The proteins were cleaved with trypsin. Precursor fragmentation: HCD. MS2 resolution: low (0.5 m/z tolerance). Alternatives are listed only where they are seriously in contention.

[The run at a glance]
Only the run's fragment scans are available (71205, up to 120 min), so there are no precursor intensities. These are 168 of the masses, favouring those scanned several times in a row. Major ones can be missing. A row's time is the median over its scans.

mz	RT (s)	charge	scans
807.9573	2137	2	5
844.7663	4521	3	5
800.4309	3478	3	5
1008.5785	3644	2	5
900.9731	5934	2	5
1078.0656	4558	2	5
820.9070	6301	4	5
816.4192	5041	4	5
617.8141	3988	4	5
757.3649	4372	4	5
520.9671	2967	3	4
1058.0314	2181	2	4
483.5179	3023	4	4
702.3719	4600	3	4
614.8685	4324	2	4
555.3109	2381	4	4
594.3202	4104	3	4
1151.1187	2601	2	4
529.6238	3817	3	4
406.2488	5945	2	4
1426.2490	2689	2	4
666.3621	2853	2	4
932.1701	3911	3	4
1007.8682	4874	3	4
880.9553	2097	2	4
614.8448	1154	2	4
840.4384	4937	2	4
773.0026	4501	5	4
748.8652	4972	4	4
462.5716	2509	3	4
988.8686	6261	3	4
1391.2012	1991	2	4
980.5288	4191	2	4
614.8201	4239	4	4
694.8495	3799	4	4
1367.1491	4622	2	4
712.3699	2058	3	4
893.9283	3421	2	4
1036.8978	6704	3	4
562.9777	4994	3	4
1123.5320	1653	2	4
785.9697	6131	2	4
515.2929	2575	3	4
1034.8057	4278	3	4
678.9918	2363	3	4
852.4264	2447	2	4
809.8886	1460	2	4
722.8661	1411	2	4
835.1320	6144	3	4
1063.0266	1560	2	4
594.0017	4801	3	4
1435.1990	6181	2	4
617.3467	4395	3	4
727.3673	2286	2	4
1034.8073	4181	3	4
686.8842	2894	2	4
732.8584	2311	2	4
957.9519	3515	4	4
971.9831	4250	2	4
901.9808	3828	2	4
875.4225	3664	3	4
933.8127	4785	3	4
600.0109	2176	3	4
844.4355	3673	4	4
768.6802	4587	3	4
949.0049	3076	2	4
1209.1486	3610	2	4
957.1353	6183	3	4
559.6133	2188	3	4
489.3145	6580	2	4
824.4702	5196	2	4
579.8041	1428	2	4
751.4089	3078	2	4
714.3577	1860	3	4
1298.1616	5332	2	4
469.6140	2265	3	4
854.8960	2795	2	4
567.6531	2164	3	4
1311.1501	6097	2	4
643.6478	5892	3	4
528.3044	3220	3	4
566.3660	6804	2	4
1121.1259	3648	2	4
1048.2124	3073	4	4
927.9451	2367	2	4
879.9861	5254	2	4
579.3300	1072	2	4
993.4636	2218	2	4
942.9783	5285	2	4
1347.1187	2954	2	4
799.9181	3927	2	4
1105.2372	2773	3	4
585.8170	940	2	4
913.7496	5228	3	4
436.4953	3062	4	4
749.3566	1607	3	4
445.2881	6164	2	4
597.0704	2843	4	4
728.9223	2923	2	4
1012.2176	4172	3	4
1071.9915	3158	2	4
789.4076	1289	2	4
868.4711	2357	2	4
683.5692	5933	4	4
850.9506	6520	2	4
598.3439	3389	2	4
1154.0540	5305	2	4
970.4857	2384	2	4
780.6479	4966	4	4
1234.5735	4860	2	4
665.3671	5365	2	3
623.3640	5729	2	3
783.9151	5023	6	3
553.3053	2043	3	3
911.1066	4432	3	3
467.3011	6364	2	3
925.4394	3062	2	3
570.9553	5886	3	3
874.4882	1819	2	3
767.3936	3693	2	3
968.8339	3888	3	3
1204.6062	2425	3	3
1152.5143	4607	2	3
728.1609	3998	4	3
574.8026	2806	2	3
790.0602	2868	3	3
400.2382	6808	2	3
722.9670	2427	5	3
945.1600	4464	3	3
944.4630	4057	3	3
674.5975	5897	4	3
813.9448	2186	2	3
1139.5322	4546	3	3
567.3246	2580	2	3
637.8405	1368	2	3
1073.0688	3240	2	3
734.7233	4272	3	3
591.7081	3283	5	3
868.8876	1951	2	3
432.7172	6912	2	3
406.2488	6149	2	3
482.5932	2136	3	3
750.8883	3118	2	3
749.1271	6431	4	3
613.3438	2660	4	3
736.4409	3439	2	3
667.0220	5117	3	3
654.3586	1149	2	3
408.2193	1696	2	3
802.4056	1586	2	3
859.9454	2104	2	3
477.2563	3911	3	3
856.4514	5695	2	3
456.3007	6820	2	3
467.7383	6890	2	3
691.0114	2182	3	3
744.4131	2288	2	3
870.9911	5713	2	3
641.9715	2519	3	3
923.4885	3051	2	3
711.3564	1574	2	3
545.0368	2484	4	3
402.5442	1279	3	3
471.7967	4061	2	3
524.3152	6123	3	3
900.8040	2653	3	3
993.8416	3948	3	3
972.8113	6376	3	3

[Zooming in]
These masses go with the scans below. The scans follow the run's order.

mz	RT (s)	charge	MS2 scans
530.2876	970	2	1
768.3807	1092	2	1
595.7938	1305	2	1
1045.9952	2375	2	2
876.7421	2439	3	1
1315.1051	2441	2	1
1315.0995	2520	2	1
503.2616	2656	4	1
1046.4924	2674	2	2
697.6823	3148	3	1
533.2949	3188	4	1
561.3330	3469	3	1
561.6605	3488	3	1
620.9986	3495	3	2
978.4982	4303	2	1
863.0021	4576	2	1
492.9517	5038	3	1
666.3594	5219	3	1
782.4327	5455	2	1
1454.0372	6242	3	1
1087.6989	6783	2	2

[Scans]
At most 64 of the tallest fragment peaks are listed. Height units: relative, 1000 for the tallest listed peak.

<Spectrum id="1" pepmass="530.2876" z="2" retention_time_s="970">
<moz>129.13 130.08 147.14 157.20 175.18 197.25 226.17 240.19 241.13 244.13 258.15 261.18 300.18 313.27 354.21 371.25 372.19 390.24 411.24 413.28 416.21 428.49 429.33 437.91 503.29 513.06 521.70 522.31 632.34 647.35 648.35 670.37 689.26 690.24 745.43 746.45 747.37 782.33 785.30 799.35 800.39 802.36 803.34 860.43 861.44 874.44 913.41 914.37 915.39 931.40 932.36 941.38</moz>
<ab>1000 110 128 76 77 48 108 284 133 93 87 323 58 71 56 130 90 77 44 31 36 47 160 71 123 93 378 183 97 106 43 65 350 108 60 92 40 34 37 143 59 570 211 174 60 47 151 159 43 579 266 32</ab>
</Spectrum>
Labelled peaks:
147.14: y1
261.18: y2
390.24: y3
503.29: y4
632.34: y5
689.26: y6
802.36: y7
931.40: y8
258.15: b2
371.25: b3
670.37: b6
799.35: b7
913.41: b8
129.13: y1-H2O
244.13: y2-NH3
785.30: y7-NH3
914.37: y8-NH3
240.19: b2-H2O
354.21: b3-NH3
411.24: b4-NH3
782.33: b7-NH3
521.70: p-H2O 2+
690.24: y6 M+1
800.39: b7 M+1
803.34: y7 M+1
915.39: y8-NH3 M+1
932.36: y8 M+1
Matches:
* KEIGELENK	high

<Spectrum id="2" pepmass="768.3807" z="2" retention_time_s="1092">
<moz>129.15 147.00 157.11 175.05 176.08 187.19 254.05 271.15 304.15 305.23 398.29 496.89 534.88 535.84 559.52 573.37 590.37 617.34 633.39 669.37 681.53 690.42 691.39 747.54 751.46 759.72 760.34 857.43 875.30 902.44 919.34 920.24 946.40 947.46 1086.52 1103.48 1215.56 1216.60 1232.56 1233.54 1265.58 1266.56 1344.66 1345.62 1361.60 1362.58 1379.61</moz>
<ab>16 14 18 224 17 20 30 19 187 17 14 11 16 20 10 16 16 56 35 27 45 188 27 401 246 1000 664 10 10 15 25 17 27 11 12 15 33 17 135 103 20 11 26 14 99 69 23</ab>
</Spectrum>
Labelled peaks:
175.05: y1
304.15: y2
617.34: y5
946.40: y8
1265.58: y10
271.15: b2
919.34: b7
1103.48: b9
1232.56: b10
1361.60: b11
681.53: b11 2+
157.11: y1-H2O
254.05: b2-NH3
1086.52: b9-NH3
1215.56: b10-NH3
1344.66: b11-NH3
759.72: p-H2O 2+
760.34: p-NH3 2+
920.24: b7 M+1
947.46: y8 M+1
1216.60: b10-NH3 M+1
1233.54: b10 M+1
1266.56: y10 M+1
1345.62: b11-NH3 M+1
1362.58: b11 M+1
Matches:
* NRYRAEELAEER	high

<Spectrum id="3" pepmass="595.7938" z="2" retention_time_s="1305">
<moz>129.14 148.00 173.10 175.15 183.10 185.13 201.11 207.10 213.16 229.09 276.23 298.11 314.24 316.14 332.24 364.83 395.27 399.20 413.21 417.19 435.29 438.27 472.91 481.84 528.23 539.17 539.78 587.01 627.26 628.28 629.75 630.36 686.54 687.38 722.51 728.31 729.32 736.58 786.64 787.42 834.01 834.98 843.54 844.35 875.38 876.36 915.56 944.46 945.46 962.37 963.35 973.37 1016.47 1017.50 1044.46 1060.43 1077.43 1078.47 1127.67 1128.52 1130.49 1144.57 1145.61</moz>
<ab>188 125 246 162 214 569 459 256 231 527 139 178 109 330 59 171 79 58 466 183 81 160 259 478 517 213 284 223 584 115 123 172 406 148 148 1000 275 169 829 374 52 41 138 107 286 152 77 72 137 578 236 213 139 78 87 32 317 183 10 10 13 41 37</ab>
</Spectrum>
Labelled peaks:
175.15: y1
276.23: y2
413.21: y3
528.23: y4
627.26: y5
314.24: y5 2+
728.31: y6
364.83: y6 2+
875.38: y7
438.27: y7 2+
962.37: y8
481.84: y8 2+
1077.43: y9
539.17: y9 2+
229.09: b2
316.14: b3
915.56: b8
1016.47: b9
395.27: y3-H2O
944.46: y8-H2O
945.46: y8-NH3
1060.43: y9-NH3
298.11: b3-H2O
201.11: a2
587.01: p-H2O 2+
628.28: y5 M+1
729.32: y6 M+1
876.36: y7 M+1
963.35: y8 M+1
1017.50: b9 M+1
1078.47: y9 M+1
Matches:
* LDSFTVDHTR	high

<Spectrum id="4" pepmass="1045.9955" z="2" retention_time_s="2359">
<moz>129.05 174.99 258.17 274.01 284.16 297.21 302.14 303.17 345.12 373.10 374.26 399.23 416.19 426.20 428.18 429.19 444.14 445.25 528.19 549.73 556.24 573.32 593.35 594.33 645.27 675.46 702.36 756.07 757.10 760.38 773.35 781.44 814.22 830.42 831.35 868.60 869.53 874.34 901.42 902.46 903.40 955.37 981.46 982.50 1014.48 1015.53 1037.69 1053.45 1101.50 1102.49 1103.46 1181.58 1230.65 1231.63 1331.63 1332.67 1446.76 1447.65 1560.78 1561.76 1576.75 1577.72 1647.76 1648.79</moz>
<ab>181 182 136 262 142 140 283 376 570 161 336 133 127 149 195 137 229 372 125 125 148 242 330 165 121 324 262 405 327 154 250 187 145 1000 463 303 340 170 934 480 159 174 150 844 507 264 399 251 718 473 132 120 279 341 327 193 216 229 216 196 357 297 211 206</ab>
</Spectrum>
Labelled peaks:
303.17: y3
374.26: y4
445.25: y5
573.32: y6
702.36: y7
773.35: y8
830.42: y9
901.42: y10
1014.48: y11
1101.50: y12
1230.65: y13
1331.63: y14
1446.76: y15
1560.78: y16
1647.76: y17
302.14: b3
373.10: b4
444.14: b5
645.27: b7
760.38: b8
129.05: y1-H2O
428.18: y5-NH3
556.24: y6-NH3
284.16: b3-H2O
426.20: b5-H2O
274.01: a3
345.12: a4
416.19: a5
831.35: y9 M+1
902.46: y10 M+1
1015.53: y11 M+1
1102.49: y12 M+1
1332.67: y14 M+1
1447.65: y15 M+1
1561.76: y16 M+1
1648.79: y17 M+1
Matches:
* VSDAASNDTESLAGAEQAAGVK	high

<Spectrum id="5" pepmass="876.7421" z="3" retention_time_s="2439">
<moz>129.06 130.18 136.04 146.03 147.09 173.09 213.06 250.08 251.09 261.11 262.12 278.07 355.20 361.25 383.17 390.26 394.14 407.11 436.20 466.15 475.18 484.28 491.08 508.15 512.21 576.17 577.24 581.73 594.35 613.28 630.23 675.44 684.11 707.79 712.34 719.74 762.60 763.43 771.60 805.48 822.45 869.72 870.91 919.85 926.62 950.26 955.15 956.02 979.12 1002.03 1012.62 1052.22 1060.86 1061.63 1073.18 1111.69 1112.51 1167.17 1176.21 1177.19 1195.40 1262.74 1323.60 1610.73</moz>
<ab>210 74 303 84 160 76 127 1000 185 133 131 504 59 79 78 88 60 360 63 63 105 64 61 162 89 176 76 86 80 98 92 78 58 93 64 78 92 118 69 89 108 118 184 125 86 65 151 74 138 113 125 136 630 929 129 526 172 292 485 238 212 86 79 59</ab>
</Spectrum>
Labelled peaks:
147.09: y1
262.12: y2
361.25: y3
475.18: y4
576.17: y5
822.45: y7
1195.40: y11
1323.60: y12
805.48: y15 2+
869.72: y16 2+
919.85: y17 2+
613.28: y17 3+
955.15: y18 2+
1012.62: y19 2+
1060.86: y20 2+
707.79: y20 3+
1111.69: y21 2+
1176.21: y22 2+
278.07: b2
407.11: b3
508.15: b4
129.06: y1-H2O
1167.17: y22-H2O 2+
261.11: b2-NH3
491.08: b4-NH3
250.08: a2
870.91: p-H2O 3+
136.04: immonium Y
Matches:
* NYETPDAVEASQKGSNDFVTNVDK	high

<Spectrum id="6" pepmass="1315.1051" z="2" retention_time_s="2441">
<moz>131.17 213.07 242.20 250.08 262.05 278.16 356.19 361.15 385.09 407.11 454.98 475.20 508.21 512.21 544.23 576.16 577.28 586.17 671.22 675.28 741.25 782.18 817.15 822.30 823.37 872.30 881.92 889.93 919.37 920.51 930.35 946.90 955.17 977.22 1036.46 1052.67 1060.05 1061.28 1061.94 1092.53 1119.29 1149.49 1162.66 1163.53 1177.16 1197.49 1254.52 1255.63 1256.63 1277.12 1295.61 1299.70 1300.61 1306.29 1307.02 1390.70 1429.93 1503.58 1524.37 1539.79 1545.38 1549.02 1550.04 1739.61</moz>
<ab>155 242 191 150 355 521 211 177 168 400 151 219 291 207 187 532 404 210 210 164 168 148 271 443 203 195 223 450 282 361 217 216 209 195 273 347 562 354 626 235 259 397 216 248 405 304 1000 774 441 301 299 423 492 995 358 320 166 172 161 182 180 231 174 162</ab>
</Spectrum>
Labelled peaks:
262.05: y2
361.15: y3
475.20: y4
576.16: y5
675.28: y6
822.30: y7
955.17: y18 2+
278.16: b2
407.11: b3
508.21: b4
1177.16: b11
872.30: b8-H2O
250.08: a2
1149.49: a11
919.37: y8-H2O or y17 2+
1306.29: p-NH3 2+
823.37: y7 M+1
Matches:
* NYETPDAVEASQKGSNDFVTNVDK with an M+1 precursor	low
* NYETPDAVEASQKGSN[+0.9840]DFVTNVDK	very low
* NYETPDAVEASQ[+0.9840]KGSNDFVTNVDK	very low

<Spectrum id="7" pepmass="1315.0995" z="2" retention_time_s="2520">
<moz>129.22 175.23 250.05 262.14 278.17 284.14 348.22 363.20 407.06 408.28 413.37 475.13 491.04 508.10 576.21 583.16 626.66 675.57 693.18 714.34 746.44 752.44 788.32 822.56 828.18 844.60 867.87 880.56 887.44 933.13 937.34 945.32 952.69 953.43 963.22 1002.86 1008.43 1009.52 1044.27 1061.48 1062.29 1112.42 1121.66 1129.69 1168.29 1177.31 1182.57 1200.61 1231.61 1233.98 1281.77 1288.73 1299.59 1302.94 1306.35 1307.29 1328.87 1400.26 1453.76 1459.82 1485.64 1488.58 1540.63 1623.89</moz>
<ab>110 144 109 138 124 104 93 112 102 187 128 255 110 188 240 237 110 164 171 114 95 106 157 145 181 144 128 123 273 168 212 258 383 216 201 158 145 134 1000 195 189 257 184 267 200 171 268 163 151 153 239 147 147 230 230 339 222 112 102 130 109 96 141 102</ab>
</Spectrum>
Against scan 5, the neutral mass is about 0.98 Da heavier. Recurring here: that scan's b3, b4, y2, y4 and y5.
Labelled peaks:
262.14: y2
475.13: y4
576.21: y5
937.34: y8
1061.48: y20 2+
407.06: b3
508.10: b4
1177.31: b11
746.44: b14 2+
491.04: b4-NH3
250.05: a2
Matches:
* NYETPDAVEASQ[+0.9840]KGSNDFVTNVDK	low
* NYETPDAVEASQKGSN[+0.9840]DFVTNVDK	low
The site of the modification is ambiguous.

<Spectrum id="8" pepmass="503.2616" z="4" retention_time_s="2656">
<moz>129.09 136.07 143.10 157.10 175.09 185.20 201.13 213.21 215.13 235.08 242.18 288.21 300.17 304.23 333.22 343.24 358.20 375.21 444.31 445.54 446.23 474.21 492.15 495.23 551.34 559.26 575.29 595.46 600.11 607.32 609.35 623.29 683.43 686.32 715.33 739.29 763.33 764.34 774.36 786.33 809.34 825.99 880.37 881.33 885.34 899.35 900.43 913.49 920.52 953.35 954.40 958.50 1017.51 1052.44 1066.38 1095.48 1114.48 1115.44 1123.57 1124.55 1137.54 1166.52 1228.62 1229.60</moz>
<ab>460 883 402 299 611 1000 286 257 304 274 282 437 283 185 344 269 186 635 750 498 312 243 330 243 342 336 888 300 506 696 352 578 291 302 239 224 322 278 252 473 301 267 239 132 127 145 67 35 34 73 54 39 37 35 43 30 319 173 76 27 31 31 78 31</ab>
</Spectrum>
Labelled peaks:
175.09: y1
333.22: y3
446.23: y4
609.35: y5
809.34: y7
880.37: y8
1017.51: y9
1114.48: y10
1228.62: y11
683.43: y12 2+
825.99: y15 2+
899.35: y16 2+
600.11: y16 3+
213.21: b2
157.10: y1-H2O
215.13: y2-NH3
185.20: a2
774.36: b14-NH3 2+ or b14-H2O 2+
136.07: immonium Y
881.33: y8 M+1
1115.44: y10 M+1
1229.60: y11 M+1
Matches:
* VIFDVAHNPHAAEYLTGR	high

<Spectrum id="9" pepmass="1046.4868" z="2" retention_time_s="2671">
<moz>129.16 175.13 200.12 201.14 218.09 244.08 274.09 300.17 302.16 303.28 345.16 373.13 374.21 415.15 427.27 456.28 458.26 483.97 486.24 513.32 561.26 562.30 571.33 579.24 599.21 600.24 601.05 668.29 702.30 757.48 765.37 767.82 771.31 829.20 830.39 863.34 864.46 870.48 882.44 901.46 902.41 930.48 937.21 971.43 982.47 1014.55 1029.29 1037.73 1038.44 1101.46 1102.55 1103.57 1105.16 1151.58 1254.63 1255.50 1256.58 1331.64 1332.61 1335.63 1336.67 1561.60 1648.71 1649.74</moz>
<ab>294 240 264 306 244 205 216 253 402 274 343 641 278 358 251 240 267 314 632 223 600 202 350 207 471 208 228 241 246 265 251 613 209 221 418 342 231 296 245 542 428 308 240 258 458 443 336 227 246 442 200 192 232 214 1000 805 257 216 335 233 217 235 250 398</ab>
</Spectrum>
Relative to scan 4, this peptide measures about 0.98 Da heavier. The peaks in common include that scan's b4, y4, y7, y9, y10, y11, y12 and y14.
Labelled peaks:
374.21: y4
702.30: y7
830.39: y9
901.46: y10
1014.55: y11
1101.46: y12
1331.64: y14
1561.60: y16
1648.71: y17
302.16: b3
373.13: b4
129.16: y1-H2O
427.27: y5-H2O
513.32: b6-H2O
274.09: a3
345.16: a4
1037.73: p-H2O 2+
1038.44: p-NH3 2+
1102.55: y12 M+1
Matches:
* VSDAASN[+0.9840]DTESLAGAEQAAGVK	fairly high

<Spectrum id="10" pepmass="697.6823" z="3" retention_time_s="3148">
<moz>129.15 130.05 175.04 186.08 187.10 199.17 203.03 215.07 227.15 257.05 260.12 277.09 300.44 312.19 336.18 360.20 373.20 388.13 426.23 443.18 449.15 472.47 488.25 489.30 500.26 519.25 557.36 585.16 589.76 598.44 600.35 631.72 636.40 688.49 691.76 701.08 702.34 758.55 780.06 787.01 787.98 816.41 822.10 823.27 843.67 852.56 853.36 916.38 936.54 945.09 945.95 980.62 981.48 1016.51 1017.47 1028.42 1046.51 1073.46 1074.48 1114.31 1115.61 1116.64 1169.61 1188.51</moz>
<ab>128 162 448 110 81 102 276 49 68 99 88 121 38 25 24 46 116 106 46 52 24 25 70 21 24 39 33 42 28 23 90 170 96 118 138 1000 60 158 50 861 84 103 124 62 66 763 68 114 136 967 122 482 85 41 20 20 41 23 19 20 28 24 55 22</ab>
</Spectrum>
Labelled peaks:
175.04: y1
373.20: y3
488.25: y4
688.49: y6
816.41: y7
1016.51: y9
1115.61: y10
636.40: y11 2+
701.08: y12 2+
758.55: y13 2+
787.01: y14 2+
852.56: y15 2+
916.38: y16 2+
945.09: y17 2+
980.62: y18 2+
203.03: b2
260.12: b3
388.13: b4
519.25: b5
702.34: b13 2+
257.05: y2-NH3
489.30: y4 M+1
1017.47: y9 M+1
1116.64: y10 M+1
Matches:
* MAGQMGN[+0.9840]ERVTVQSLDVVR	fairly high

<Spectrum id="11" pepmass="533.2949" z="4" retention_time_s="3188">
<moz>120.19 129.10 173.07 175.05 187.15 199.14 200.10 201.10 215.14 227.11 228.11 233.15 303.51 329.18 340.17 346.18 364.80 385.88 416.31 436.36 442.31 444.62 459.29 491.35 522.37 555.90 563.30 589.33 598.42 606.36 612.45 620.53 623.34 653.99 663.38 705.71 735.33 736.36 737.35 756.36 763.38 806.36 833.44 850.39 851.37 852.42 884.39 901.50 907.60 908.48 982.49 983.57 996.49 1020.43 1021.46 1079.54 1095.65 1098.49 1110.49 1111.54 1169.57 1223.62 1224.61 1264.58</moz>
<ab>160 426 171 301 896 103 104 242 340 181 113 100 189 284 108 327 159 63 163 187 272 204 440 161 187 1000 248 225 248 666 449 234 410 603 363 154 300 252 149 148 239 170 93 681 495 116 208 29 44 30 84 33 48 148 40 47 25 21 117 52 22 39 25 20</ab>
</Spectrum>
Labelled peaks: nothing assigned
Matches: not identified

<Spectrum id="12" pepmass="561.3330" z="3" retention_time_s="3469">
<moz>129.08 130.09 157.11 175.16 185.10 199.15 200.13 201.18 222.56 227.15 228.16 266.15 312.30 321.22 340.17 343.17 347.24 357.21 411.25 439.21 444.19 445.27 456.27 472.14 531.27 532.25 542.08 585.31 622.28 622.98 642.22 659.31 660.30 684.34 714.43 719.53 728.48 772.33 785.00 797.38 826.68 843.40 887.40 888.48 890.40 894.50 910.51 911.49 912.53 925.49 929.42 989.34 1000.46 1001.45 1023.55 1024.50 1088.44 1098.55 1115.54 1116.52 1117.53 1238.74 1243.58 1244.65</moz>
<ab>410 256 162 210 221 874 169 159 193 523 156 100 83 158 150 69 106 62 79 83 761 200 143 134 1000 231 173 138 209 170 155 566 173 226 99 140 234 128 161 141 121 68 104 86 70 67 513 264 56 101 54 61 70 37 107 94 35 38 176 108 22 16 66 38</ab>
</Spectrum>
Labelled peaks:
175.16: y1
347.24: y3
444.19: y4
222.56: y4 2+
531.27: y5
266.15: y5 2+
659.31: y6
772.33: y7
887.40: y8
1000.46: y9
1115.54: y10
1243.58: y11
622.28: y11 2+
728.48: y13 2+
785.00: y14 2+
227.15: b2
340.17: b3
439.21: b4
910.51: b8
456.27: b8 2+
1023.55: b9
1238.74: b11
157.11: y1-H2O
642.22: y6-NH3
1098.55: y10-NH3
199.15: a2
312.30: a3
411.25: a4
445.27: y4 M+1
532.25: y5 M+1
660.30: y6 M+1
911.49: b8 M+1
1001.45: y9 M+1
1116.52: y10 M+1
1244.65: y11 M+1
Matches:
* LLLVKDIDIQSPTAR	low
* LLIVKDIDIQSPTAR	low
The sequence fits with Ile and with Leu.

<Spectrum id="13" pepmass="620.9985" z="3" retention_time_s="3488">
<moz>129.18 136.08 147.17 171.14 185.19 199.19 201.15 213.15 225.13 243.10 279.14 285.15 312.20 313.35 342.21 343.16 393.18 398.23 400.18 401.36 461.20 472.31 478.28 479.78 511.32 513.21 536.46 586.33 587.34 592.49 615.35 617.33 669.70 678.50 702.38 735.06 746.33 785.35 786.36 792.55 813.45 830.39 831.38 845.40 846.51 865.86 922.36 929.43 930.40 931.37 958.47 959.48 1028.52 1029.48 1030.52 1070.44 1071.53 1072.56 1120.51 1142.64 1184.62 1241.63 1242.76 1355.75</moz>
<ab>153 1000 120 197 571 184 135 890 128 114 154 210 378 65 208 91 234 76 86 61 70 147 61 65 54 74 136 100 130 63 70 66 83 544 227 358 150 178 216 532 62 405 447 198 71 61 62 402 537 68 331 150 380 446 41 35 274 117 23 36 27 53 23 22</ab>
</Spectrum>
Labelled peaks:
147.17: y1
461.20: y4
617.33: y5
746.33: y6
845.40: y7
958.47: y8
479.78: y8 2+
1071.53: y9
536.46: y9 2+
1184.62: y10
1241.63: y11
1355.75: y12
678.50: y12 2+
735.06: y13 2+
792.55: y14 2+
393.18: b4
478.28: a5
129.18: y1-H2O or y2-H2O 2+
785.35: b15-NH3 2+ or b15-H2O 2+
136.08: immonium Y
846.51: y7 M+1
959.48: y8 M+1
1072.56: y9 M+1
1242.76: y11 M+1
Matches:
* GGYDINGLILVEREGQK	high

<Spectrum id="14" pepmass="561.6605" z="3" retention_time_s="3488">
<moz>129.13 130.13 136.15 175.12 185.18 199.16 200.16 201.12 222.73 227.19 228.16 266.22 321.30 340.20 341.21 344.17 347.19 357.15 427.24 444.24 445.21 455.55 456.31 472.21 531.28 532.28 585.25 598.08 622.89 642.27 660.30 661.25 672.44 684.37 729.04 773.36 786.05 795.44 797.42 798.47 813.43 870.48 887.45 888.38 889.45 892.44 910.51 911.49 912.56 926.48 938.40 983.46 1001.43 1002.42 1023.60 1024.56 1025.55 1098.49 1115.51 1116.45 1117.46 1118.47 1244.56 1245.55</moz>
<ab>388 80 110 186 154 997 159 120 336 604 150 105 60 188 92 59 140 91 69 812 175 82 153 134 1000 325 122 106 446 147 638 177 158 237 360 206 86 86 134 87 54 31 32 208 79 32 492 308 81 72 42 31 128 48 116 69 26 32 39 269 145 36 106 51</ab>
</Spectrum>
Labelled peaks:
175.12: y1
347.19: y3
444.24: y4
222.73: y4 2+
531.28: y5
266.22: y5 2+
660.30: y6
773.36: y7
888.38: y8
1001.43: y9
1116.45: y10
1244.56: y11
622.89: y11 2+
672.44: y12 2+
729.04: y13 2+
227.19: b2
340.20: b3
795.44: b7
910.51: b8
455.55: b8 2+
1023.60: b9
427.24: y4-NH3
642.27: y6-H2O
870.48: y8-H2O
983.46: y9-H2O
1098.49: y10-H2O
892.44: b8-H2O
199.16: a2
445.21: y4 M+1
532.28: y5 M+1
661.25: y6 M+1
889.45: y8 M+1
911.49: b8 M+1
1002.42: y9 M+1
1024.56: b9 M+1
1117.46: y10 M+1
1245.55: y11 M+1
Matches:
* LLLVKDIDIQ[+0.9840]SPTAR	medium
* LLIVKDIDIQ[+0.9840]SPTAR	very low
The sequence fits with Ile and with Leu.

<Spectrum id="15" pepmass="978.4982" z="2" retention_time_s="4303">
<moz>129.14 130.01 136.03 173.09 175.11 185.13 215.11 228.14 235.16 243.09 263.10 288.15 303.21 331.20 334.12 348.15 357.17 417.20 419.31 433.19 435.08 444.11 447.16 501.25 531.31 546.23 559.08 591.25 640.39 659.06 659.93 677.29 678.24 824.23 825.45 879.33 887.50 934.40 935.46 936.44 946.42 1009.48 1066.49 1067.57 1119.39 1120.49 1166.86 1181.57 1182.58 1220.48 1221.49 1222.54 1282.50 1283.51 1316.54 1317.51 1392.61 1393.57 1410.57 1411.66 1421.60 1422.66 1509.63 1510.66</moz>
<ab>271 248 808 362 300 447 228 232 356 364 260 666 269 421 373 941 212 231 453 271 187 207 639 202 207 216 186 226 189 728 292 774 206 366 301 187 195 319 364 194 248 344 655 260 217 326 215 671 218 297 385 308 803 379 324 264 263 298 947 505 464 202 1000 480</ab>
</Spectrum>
Labelled peaks:
175.11: y1
288.15: y2
417.20: y3
677.29: y5
824.23: y6
1009.48: y8
1066.49: y9
1181.57: y10
591.25: y10 2+
1282.50: y11
1410.57: y12
1509.63: y13
185.13: b2
348.15: b3
447.16: b4
546.23: b5
1392.61: y12-H2O
1393.57: y12-NH3
136.03: immonium Y
678.24: y5 M+1
1067.57: y9 M+1
1182.58: y10 M+1
1283.51: y11 M+1
1411.66: y12 M+1
1510.66: y13 M+1
Matches:
* IAYVVQTN[+0.9840]GGQFPYELR	high

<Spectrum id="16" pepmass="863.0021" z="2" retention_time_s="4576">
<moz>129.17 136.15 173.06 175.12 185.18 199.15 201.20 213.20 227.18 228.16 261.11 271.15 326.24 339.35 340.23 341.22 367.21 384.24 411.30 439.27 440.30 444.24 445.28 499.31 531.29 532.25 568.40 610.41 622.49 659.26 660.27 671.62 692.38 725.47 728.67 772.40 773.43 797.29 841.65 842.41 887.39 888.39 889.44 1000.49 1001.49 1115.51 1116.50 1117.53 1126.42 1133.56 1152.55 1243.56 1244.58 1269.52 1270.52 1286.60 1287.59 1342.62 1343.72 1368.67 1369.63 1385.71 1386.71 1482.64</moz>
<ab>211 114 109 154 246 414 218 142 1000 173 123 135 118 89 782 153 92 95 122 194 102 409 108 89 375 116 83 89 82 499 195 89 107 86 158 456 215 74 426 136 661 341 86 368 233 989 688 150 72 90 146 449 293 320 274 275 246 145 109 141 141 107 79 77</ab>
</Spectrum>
Labelled peaks:
175.12: y1
444.24: y4
531.29: y5
659.26: y6
772.40: y7
887.39: y8
1000.49: y9
1115.51: y10
1286.60: y11
1385.71: y12
227.18: b2
340.23: b3
439.27: b4
610.41: b5
725.47: b6
1368.67: y12-NH3
797.29: y14-H2O 2+
199.15: a2
411.30: a4
445.28: y4 M+1
532.25: y5 M+1
660.27: y6 M+1
773.43: y7 M+1
888.39: y8 M+1
1001.49: y9 M+1
1116.50: y10 M+1
1287.59: y11 M+1
1369.63: y12-NH3 M+1
1386.71: y12 M+1
Matches:
* LLLVK[+43.0058]DIDIQSPTAR	medium
* LLIVK[+43.0058]DIDIQSPTAR	very low
The sequence fits with Ile and with Leu.

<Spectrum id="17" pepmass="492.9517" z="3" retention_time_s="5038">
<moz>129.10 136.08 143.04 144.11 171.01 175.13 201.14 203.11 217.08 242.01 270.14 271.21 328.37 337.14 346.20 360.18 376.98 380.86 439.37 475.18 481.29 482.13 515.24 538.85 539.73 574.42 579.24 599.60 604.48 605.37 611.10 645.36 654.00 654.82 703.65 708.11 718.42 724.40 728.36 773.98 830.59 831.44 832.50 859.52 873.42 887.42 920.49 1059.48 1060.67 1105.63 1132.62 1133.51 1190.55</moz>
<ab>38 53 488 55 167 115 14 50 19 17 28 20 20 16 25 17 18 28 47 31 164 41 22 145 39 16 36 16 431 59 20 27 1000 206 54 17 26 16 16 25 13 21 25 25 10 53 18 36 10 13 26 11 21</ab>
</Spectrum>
Labelled peaks:
175.13: y1
579.24: y4
481.29: y7 2+
538.85: y8 2+
604.48: y9 2+
654.00: y10 2+
703.65: y11 2+
171.01: b2
718.42: y5-NH3
831.44: y6-NH3
1190.55: y9-NH3
143.04: a2
136.08: immonium Y
Matches:
* AVVMDLLRQYLR	high

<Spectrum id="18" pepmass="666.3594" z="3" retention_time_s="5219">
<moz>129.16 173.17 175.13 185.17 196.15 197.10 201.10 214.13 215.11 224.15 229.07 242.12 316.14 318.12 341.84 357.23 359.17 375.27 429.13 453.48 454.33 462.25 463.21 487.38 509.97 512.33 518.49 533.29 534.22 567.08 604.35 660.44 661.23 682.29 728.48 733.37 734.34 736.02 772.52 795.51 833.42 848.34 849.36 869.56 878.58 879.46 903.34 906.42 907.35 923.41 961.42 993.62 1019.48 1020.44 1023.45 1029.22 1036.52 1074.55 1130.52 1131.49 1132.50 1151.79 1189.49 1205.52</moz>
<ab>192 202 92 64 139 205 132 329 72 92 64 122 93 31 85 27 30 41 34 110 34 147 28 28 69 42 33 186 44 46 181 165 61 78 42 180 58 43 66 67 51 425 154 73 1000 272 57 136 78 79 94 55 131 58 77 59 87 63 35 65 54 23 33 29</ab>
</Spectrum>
Labelled peaks:
175.13: y1
375.27: y3
462.25: y4
533.29: y5
604.35: y6
733.37: y7
848.34: y8
961.42: y9
1074.55: y10
1189.49: y11
772.52: y14 2+
878.58: y16 2+
242.12: b2
923.41: b8
1036.52: b9
357.23: y3-H2O
224.15: b2-H2O
906.42: b8-NH3
1019.48: b9-NH3
214.13: a2
660.44: p-H2O 3+
463.21: y4 M+1
534.22: y5 M+1
734.34: y7 M+1
849.36: y8 M+1
907.35: b8-NH3 M+1
1020.44: b9-NH3 M+1
Matches:
* QLPDK[+42.0106]AIDLIDEAASSIR	medium

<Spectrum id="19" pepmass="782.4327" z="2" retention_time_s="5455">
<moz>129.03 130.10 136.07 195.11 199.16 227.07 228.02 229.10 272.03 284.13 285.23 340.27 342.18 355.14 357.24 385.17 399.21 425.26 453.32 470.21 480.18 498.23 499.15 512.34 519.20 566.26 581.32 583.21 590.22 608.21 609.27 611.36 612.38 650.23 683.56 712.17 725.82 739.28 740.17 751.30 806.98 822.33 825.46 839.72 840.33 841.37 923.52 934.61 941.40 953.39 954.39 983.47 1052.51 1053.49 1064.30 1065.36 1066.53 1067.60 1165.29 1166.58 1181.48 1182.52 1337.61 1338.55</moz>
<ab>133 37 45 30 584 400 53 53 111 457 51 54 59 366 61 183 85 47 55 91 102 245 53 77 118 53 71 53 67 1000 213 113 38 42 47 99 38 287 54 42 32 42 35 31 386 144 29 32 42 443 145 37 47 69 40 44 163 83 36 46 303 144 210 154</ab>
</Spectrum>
Labelled peaks:
355.14: y4
608.21: y7
739.28: y8
840.33: y9
953.39: y10
1066.53: y11
1181.48: y12
1337.61: y14
725.82: y15 2+
498.23: b5
611.36: b6
825.46: b8
1053.49: b10
590.22: y7-H2O
822.33: y9-H2O
480.18: b5-H2O
199.16: a2
470.21: a5
583.21: a6
227.07: y2 or b2
284.13: b3 or y3
499.15: b5 M+1
609.27: y7 M+1
612.38: b6 M+1
740.17: y8 M+1
841.37: y9 M+1
954.39: y10 M+1
1067.60: y11 M+1
1182.52: y12 M+1
1338.55: y14 M+1
Matches:
* LIGVDILTMPGVAGHA	high

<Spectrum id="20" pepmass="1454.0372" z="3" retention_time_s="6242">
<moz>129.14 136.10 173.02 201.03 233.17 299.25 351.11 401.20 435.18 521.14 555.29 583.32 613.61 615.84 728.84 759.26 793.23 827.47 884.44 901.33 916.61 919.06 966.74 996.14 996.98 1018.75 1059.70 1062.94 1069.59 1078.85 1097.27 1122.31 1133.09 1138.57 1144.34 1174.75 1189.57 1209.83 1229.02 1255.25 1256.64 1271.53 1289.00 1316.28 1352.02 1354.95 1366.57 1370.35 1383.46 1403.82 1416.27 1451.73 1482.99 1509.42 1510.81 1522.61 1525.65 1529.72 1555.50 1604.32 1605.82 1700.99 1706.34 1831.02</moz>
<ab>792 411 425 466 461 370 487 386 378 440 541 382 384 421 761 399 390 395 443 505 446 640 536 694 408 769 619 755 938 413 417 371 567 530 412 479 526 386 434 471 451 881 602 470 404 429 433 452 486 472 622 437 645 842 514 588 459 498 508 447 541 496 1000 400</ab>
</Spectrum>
Labelled peaks:
521.14: y5
793.23: y8
1069.59: y10
1525.65: y14
1451.73: y26 2+
129.14: y1-H2O
136.10: immonium Y
Matches:
* VYGLSLSEFFSEPEKPDEPQVVINQDDLIEM[+15.9949]GSQGVSMK with an M+2 precursor	low

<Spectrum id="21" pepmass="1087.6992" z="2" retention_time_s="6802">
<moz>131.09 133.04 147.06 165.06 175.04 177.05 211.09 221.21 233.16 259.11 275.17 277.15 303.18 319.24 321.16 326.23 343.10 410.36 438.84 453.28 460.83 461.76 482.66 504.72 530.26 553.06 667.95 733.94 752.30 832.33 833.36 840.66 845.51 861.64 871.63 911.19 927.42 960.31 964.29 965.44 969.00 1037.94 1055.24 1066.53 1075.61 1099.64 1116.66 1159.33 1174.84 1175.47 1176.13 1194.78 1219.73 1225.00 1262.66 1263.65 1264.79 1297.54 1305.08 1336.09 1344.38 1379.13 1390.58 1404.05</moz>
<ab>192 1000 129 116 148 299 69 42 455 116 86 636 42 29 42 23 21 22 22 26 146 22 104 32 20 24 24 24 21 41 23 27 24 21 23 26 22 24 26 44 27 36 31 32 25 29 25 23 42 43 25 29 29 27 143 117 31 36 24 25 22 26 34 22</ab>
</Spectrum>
Labelled peaks: nothing assigned
Matches: unassigned

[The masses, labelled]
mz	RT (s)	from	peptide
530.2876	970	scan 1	KEIGELENK
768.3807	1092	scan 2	NRYRAEELAEER
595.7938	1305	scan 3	LDSFTVDHTR
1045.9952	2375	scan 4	VSDAASNDTESLAGAEQAAGVK
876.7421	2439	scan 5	NYETPDAVEASQKGSNDFVTNVDK
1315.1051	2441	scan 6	NYETPDAVEASQKGSNDFVTNVDK with an M+1 precursor (modification uncertain)
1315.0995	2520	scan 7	NYETPDAVEASQ[+0.9840]KGSNDFVTNVDK (site uncertain)
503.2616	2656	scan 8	VIFDVAHNPHAAEYLTGR
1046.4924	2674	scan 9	VSDAASN[+0.9840]DTESLAGAEQAAGVK
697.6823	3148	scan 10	MAGQMGN[+0.9840]ERVTVQSLDVVR
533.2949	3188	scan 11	unassigned
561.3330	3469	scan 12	LLLVKDIDIQSPTAR (I or L uncertain)
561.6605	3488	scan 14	LLLVKDIDIQ[+0.9840]SPTAR (I or L uncertain)
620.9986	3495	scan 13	GGYDINGLILVEREGQK
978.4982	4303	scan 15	IAYVVQTN[+0.9840]GGQFPYELR
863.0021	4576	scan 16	LLLVK[+43.0058]DIDIQSPTAR (I or L uncertain)
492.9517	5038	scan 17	AVVMDLLRQYLR
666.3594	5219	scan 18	QLPDK[+42.0106]AIDLIDEAASSIR (uncertain)
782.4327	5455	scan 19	LIGVDILTMPGVAGHA
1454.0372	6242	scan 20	VYGLSLSEFFSEPEKPDEPQVVINQDDLIEM[+15.9949]GSQGVSMK with an M+2 precursor (uncertain)
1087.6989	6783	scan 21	unassigned